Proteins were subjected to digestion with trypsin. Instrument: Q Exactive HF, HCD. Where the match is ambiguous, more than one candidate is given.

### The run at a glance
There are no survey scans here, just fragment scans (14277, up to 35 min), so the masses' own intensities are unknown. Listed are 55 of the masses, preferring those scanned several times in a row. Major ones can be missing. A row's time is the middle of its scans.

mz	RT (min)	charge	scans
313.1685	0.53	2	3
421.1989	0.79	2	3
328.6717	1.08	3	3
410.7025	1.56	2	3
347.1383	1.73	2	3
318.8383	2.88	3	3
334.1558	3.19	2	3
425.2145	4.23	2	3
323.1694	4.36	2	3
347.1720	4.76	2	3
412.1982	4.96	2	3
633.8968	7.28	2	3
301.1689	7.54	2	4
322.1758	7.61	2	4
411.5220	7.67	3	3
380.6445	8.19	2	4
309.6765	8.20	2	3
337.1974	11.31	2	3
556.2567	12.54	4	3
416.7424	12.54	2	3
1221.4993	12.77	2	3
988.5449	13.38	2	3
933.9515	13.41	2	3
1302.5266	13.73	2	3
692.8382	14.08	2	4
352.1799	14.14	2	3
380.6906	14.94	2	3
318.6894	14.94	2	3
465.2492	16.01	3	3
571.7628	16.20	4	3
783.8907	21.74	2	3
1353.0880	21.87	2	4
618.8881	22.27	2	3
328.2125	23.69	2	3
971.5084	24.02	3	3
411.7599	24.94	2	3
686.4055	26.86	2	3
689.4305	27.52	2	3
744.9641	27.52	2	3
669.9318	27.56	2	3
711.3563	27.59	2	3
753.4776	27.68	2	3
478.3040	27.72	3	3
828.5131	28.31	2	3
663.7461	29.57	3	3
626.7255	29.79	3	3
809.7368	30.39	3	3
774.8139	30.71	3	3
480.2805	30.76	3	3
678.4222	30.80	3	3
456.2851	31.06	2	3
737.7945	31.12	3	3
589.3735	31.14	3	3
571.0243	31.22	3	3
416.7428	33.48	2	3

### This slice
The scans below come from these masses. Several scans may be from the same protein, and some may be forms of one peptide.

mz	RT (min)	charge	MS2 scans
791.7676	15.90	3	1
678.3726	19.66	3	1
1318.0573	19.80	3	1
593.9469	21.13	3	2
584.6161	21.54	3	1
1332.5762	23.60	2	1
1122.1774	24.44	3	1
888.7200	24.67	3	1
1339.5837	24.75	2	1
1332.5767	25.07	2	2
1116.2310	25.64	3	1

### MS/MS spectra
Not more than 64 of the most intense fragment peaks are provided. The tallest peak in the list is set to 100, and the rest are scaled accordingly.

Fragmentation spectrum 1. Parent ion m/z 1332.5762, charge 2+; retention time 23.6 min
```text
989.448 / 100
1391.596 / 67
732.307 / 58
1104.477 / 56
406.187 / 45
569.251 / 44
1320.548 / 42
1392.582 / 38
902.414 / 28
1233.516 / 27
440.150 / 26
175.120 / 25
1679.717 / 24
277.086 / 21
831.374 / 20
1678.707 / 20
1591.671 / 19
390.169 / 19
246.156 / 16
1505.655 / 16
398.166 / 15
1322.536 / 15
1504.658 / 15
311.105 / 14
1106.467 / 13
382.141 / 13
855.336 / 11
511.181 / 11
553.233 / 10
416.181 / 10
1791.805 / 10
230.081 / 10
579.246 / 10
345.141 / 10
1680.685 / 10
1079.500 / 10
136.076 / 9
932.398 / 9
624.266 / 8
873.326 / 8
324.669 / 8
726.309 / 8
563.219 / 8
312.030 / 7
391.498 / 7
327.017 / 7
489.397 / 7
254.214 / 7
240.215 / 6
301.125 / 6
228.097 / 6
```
Labelled peaks: 175.120 y1 +R, 246.156 y2 +A, 406.187 y3 +C(cam), 569.251 y4 +Y, 732.307 y5 +Y, 831.374 y6 +V, 902.414 y7 +A, 989.448 y8 +S, 1104.477 y9 +D, 1233.516 y10 +E, 1320.548 y11 +S, 1391.596 y12 +A, 1504.658 y13 +L, 1678.707 y15 +SS, 1791.805 y16 +L, 1106.467 y19-H2O++, 345.141 b4-H2O, 416.181 b5-H2O, 579.246 b6-H2O, 311.105 int(YM(ox)), 382.141 int(AYM(ox)), 136.076 imm. Y, 1505.655 y13 isotope, 1679.717 y15 isotope
Possible peptides:
#1 SSSTAYM(ox)QLSSLASEDSAVYYC(cam)AR via the M+1 peak (80%)
#2 SSSTAYMDLSSLTSEDSAVYYC(cam)AR (5%)
The evidence is split between these peptides.

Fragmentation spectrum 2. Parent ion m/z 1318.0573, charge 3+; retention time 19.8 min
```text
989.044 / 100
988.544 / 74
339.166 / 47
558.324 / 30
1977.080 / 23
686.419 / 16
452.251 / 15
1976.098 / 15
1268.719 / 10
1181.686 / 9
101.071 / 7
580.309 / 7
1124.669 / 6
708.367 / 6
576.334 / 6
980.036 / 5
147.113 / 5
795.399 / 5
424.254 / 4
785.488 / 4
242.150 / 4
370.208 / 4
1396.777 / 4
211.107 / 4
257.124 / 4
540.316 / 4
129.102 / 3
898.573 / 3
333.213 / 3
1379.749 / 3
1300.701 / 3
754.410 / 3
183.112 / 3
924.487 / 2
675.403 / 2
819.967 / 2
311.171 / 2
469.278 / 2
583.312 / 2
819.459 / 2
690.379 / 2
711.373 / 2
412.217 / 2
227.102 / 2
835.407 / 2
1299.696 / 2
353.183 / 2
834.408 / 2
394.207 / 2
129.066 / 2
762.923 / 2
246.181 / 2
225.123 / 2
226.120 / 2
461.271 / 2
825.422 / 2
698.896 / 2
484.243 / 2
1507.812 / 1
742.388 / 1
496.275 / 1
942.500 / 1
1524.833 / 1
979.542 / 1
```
Labelled peaks: 147.113 y1 +K, 246.181 y2 +V, 333.213 y3 +S, 461.271 y5 +GA, 558.324 y6 +P, 686.419 y7 +K, 785.488 y8 +V, 898.573 y9 +L, 1124.669 y11 +PE, 1181.686 y12 +G, 1268.719 y13 +S, 1396.777 y14 +Q, 698.896 y14++, 1524.833 y15 +Q, 762.923 y15++, 819.459 y16++ +L, 129.102 y1-H2O, 540.316 y6-H2O, 1379.749 y14-NH3, 690.379 y14-NH3++, 1507.812 y15-NH3, 754.410 y15-NH3++, 988.544 y19-NH3++, 129.066 int(AG), 226.120 int(PGA), 227.102 int(PE), 242.150 int(QL), 257.124 int(QQ), 370.208 int(QLQ), 412.217 int(PGASV), 469.278 int(QVQL), 101.071 imm. Q, 819.967 y16++ isotope, 989.044 y19-NH3++ isotope
Possible peptides:
#1 GWSWIFLFLLSGTAGVHSQVQLQQSGPELVKPGASVK (90%)

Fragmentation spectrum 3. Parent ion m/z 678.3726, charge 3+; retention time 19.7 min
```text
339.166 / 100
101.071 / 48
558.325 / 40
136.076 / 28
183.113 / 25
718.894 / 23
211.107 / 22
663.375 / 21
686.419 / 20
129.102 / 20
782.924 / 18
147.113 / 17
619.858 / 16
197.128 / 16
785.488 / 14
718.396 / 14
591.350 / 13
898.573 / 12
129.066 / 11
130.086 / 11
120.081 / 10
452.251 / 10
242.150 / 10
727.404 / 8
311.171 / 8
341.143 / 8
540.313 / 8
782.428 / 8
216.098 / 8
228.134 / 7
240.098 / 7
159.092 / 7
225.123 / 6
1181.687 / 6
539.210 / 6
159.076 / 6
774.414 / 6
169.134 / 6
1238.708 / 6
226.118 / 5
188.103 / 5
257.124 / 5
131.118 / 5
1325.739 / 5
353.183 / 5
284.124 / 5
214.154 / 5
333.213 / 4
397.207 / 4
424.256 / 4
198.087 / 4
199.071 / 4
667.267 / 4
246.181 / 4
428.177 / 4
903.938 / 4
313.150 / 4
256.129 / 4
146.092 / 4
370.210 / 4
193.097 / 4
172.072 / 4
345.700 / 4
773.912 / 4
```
Labelled peaks: 147.113 y1 +K, 246.181 y2 +V, 333.213 y3 +S, 1181.687 y11, 591.350 y11++, 1238.708 y12 +G, 619.858 y12++, 1325.739 y13 +S, 663.375 y13++, 727.404 y14++ +Q, 211.107 b2 +(pyro)-QV, 339.166 b3 +Q, 452.251 b4 +L, 129.102 y1-H2O, 130.086 y1-NH3, 718.396 y14-H2O++, 718.894 y14-NH3++, 782.428 y15-H2O++, 782.924 y15-NH3++, 193.097 b2-H2O, 183.113 a2, 311.171 a3, 159.076 int(GT), 188.103 int(QS-CO), 198.087 int(QS-H2O), 214.154 int(QL-CO), 216.098 int(QS), 226.118 int(PQ), 228.134 int(VQ), 242.150 int(QL), 256.129 int(PGT), 257.124 int(QQ), 101.071 imm. Q
Possible peptides:
#1 (pyro)-QVQLQQSGPQLVRPGTSVK (90%)

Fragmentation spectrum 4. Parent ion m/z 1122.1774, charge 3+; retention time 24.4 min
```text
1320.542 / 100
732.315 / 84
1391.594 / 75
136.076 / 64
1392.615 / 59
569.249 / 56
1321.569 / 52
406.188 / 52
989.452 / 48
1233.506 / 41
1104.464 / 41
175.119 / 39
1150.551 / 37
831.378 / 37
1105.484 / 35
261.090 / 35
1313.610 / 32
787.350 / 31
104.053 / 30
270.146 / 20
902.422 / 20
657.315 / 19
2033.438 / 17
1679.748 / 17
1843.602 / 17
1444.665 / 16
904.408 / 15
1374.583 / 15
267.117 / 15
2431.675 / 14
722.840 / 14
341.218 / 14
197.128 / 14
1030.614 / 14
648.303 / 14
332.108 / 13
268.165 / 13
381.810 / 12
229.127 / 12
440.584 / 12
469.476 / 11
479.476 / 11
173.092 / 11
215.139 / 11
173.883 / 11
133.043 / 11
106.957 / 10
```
Labelled peaks: 175.119 y1 +R, 406.188 y3 +C(cam)A, 569.249 y4 +Y, 732.315 y5 +Y, 831.378 y6 +V, 902.422 y7 +A, 989.452 y8 +S, 1104.464 y9 +D, 1233.506 y10 +E, 1320.542 y11 +S, 1391.594 y12 +A, 173.092 b2 +AT, 1444.665 b14, 722.840 b14++, 787.350 b15++ +Q(deam), 229.127 y2-NH3, 1374.583 y12-NH3, 268.165 b3-H2O, 197.128 int(TL-H2O), 215.139 int(TL), 332.108 int(SED), 104.053 imm. M, 133.043 imm. C(cam), 136.076 imm. Y
Possible peptides:
#1 ATLTADKSSSTAYM(ox)Q(deam)LSSLASEDSAVYYC(cam)AR (85%)

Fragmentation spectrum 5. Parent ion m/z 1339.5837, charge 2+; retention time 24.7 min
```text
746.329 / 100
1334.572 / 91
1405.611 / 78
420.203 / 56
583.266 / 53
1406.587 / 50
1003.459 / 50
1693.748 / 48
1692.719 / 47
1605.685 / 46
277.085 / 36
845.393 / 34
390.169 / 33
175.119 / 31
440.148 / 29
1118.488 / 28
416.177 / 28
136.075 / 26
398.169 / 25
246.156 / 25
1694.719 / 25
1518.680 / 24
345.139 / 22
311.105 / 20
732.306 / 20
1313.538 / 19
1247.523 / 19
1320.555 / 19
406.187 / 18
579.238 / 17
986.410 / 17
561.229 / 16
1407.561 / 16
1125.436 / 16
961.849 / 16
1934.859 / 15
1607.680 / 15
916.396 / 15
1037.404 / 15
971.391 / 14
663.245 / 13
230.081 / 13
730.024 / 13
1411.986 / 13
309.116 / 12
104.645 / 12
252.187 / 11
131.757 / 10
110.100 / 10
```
Labelled peaks: 175.119 y1 +R, 246.156 y2 +A, 420.203 y3 +C(pam), 583.266 y4 +Y, 746.329 y5 +Y, 845.393 y6 +V, 1003.459 y8 +SA, 1118.488 y9 +D, 1247.523 y10 +E, 1334.572 y11 +S, 345.139 b4-H2O, 416.177 b5-H2O, 579.238 b6-H2O, 136.075 imm. Y
Possible peptides:
#1 SSSTAYMDLSSLTSEDSAVYYC(pam)AR (40%)

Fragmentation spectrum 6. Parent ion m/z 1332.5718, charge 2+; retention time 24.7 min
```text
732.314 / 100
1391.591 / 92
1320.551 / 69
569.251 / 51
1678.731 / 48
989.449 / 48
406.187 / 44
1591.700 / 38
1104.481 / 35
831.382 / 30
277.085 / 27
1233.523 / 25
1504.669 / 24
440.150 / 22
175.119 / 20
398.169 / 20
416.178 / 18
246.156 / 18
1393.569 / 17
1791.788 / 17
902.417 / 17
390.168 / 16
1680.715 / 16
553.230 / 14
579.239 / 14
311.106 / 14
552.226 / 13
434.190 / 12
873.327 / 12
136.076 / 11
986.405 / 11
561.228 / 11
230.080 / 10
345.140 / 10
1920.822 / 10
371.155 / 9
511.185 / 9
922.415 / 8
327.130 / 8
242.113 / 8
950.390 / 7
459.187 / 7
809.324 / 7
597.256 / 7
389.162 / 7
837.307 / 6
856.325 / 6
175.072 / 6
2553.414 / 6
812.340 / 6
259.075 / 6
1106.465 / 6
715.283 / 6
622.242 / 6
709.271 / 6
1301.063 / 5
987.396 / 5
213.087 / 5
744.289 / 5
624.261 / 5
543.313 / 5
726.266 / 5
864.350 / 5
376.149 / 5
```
Labelled peaks: 175.119 y1 +R, 246.156 y2 +A, 406.187 y3 +C(cam), 569.251 y4 +Y, 732.314 y5 +Y, 831.382 y6 +V, 902.417 y7 +A, 989.449 y8 +S, 1104.481 y9 +D, 1233.523 y10 +E, 1320.551 y11 +S, 175.072 b2 +SS, 434.190 b5 +STA, 597.256 b6 +Y, 389.162 y3-NH3, 552.226 y4-NH3, 715.283 y5-NH3, 345.140 b4-H2O, 416.178 b5-H2O, 579.239 b6-H2O, 136.076 imm. Y
Possible peptides:
#1 SSSTAYMDLSSLTSEDSAVYYC(cam)AR (99%)

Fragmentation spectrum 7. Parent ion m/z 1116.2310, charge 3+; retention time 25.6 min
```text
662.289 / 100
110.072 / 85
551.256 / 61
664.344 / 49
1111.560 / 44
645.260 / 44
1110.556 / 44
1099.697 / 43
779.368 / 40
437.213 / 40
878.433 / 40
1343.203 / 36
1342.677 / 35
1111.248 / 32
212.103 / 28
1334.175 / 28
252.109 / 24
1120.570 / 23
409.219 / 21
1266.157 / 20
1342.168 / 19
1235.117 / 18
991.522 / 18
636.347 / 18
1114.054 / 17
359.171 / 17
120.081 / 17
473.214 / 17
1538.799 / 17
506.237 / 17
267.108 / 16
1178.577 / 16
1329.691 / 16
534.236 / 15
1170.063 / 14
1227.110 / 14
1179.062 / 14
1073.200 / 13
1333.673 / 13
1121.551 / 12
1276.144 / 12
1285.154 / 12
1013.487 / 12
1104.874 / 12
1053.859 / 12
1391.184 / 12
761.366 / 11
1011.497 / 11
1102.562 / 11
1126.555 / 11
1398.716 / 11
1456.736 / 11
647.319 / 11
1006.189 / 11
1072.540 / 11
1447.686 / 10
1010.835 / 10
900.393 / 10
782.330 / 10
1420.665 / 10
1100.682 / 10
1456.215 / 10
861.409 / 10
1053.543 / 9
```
Labelled peaks: none
Possible peptides: unassigned

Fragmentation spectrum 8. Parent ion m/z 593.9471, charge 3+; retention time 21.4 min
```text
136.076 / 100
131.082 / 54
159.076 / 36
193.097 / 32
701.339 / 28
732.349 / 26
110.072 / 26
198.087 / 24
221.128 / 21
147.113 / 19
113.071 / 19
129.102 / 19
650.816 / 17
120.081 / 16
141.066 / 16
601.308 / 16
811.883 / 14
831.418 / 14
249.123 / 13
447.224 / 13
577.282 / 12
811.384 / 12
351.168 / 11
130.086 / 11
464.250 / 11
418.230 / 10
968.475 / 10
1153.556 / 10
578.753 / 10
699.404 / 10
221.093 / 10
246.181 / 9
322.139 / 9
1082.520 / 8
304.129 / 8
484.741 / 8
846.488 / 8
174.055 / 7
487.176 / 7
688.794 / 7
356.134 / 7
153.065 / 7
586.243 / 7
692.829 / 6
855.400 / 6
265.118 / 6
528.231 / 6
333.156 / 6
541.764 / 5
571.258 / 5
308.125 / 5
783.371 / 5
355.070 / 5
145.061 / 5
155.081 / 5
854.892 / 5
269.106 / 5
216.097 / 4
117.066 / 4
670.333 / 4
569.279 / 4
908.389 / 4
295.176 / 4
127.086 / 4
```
Labelled peaks: 147.113 y1 +K, 246.181 y2 +V, 1153.556 y9, 577.282 y9++, 650.816 y10++ +F, 701.339 y11++ +T, 811.384 y13++ +GY, 854.892 y14++ +S, 159.076 b2 +AS, 216.097 b3 +G, 129.102 y1-H2O, 130.086 y1-NH3, 692.829 y11-NH3++, 141.066 b2-H2O, 198.087 b3-H2O, 131.082 a2, 117.066 int(SG-CO), 145.061 int(SG), 193.097 int(GY-CO), 221.093 int(GY), 221.128 int(TF-CO), 249.123 int(TF), 265.118 int(YT), 304.129 int(GYT-H2O), 308.125 int(SGY), 322.139 int(GYT), 120.081 imm. F, 136.076 imm. Y, 811.883 y13++ isotope, 855.400 y14++ isotope
Possible peptides:
#1 ASGYTFTS(fo)YDINWVK (60%)
#2 ASGYTFT(fo)SYDINWVK (25%)
Localization is not certain.

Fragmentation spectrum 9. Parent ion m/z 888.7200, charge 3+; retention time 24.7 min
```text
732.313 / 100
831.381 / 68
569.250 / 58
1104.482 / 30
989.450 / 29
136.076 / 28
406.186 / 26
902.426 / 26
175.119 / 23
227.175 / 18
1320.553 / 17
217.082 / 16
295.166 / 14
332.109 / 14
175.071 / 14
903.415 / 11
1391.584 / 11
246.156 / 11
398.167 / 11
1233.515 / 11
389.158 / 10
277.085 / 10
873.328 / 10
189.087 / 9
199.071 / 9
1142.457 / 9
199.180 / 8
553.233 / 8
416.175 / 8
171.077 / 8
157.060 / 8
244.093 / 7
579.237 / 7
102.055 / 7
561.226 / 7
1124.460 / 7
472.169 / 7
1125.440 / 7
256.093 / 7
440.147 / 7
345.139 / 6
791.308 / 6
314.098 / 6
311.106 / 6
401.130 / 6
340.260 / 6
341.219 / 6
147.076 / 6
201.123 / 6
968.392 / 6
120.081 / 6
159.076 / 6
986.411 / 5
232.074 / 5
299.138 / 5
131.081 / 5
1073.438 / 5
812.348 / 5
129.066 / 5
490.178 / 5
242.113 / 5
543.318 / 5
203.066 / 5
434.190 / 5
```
The same neutral mass as scan 6, in a different charge state and at about the same time. Shared peaks include scan 6's y4, y5, y6, y7, y8, y9, y10 and y11.
Labelled peaks: 175.119 y1 +R, 246.156 y2 +A, 406.186 y3 +C(cam), 569.250 y4 +Y, 732.313 y5 +Y, 831.381 y6 +V, 902.426 y7 +A, 989.450 y8 +S, 1104.482 y9 +D, 1233.515 y10 +E, 1320.553 y11 +S, 175.071 b2 +SS, 434.190 b5 +STA, 389.158 y3-NH3, 157.060 b2-H2O, 244.093 b3-H2O, 345.139 b4-H2O, 416.175 b5-H2O, 579.237 b6-H2O, 147.076 a2, 131.081 int(SA-CO), 159.076 int(SA), 171.077 int(ST-H2O), 189.087 int(ST), 199.071 int(SE-H2O), 201.123 int(LS), 203.066 int(DS), 217.082 int(SE), 232.074 int(C(cam)A), 314.098 int(SED-H2O), 332.109 int(SED), 102.055 imm. E, 136.076 imm. Y
Possible peptides:
#1 SSSTAYMDLSSLTSEDSAVYYC(cam)AR (99%)

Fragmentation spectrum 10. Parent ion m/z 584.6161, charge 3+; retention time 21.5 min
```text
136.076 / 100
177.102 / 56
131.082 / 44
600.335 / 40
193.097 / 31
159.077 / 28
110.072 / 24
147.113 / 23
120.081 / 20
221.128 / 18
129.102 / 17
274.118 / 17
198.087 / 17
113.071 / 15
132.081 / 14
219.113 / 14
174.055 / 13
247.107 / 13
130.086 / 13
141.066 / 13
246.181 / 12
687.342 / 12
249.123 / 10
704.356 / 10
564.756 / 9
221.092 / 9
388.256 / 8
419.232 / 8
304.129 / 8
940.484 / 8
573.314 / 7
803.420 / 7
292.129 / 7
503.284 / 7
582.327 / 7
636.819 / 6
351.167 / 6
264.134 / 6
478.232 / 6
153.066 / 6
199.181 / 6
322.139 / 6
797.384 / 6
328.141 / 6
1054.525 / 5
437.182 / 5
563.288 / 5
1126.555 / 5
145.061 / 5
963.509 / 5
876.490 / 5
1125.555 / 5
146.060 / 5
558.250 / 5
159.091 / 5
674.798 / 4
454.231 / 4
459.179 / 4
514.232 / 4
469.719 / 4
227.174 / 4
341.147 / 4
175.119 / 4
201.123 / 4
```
Labelled peaks: 147.113 y1 +K, 246.181 y2 +V, 1125.555 y9, 563.288 y9++, 636.819 y10++ +F, 687.342 y11++ +T, 797.384 y13++ +GY, 159.077 b2 +AS, 129.102 y1-H2O, 130.086 y1-NH3, 141.066 b2-H2O, 198.087 b3-H2O, 131.082 a2, 304.129 int(GYT-H2O), 322.139 int(GYT), 120.081 imm. F, 136.076 imm. Y, 159.091 imm. W, 1126.555 y9 isotope
Possible peptides:
#1 ASGYTFTSYDINWVK (70%)

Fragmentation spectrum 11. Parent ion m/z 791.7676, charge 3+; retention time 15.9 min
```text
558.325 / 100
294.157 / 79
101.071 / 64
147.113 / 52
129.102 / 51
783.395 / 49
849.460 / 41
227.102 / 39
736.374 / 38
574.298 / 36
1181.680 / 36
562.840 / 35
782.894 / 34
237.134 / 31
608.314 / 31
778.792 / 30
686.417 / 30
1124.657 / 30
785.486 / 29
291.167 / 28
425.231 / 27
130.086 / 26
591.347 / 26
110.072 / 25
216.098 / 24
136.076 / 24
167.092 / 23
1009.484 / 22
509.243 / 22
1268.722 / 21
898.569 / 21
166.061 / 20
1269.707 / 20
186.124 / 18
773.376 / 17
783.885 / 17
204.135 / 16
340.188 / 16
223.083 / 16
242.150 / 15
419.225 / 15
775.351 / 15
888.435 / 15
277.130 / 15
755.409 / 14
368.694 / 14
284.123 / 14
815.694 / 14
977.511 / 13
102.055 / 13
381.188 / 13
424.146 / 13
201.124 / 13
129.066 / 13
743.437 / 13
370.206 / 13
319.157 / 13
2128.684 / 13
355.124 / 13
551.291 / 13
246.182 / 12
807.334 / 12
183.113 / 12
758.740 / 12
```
Relative to scan 2, this peptide measures about 1578.87 Da lighter. The peaks in common include that scan's y2, y6, y7, y8, y9, y11, y12 and y13.
Labelled peaks: 147.113 y1 +K, 246.182 y2 +V, 558.325 y6, 686.417 y7 +K, 785.486 y8 +V, 898.569 y9 +L, 1124.657 y11 +PE, 562.840 y11++, 1181.680 y12 +G, 591.347 y12++, 1268.722 y13 +S, 294.157 b3 +GVH, 381.188 b4 +S, 509.243 b5 +Q, 608.314 b6 +V, 736.374 b7 +Q, 368.694 b7++, 849.460 b8 +L, 425.231 b8++, 977.511 b9 +Q, 130.086 y1-NH3, 129.102 a2, 129.066 int(GA), 216.098 int(SQ), 227.102 int(PE), 237.134 int(VH), 242.150 int(QL), 284.123 int(GPE), 340.188 int(PEL), 370.206 int(QLQ), 101.071 imm. Q, 102.055 imm. E, 110.072 imm. H
Possible peptides:
#1 GVHSQVQLQQSGPELVKPGASVK (99%)

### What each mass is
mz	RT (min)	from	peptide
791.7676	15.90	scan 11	GVHSQVQLQQSGPELVKPGASVK
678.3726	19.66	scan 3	(pyro)-QVQLQQSGPQLVRPGTSVK
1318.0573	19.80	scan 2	GWSWIFLFLLSGTAGVHSQVQLQQSGPELVKPGASVK
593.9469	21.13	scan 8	ASGYTFTS(fo)YDINWVK (site uncertain)
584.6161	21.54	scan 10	ASGYTFTSYDINWVK (uncertain)
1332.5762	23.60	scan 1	SSSTAYM(ox)QLSSLASEDSAVYYC(cam)AR via the M+1 peak (uncertain)
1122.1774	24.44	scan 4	ATLTADKSSSTAYM(ox)Q(deam)LSSLASEDSAVYYC(cam)AR
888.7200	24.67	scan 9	SSSTAYMDLSSLTSEDSAVYYC(cam)AR
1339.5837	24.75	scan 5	SSSTAYMDLSSLTSEDSAVYYC(pam)AR (only a guess)
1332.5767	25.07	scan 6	SSSTAYMDLSSLTSEDSAVYYC(cam)AR
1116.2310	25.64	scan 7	not assigned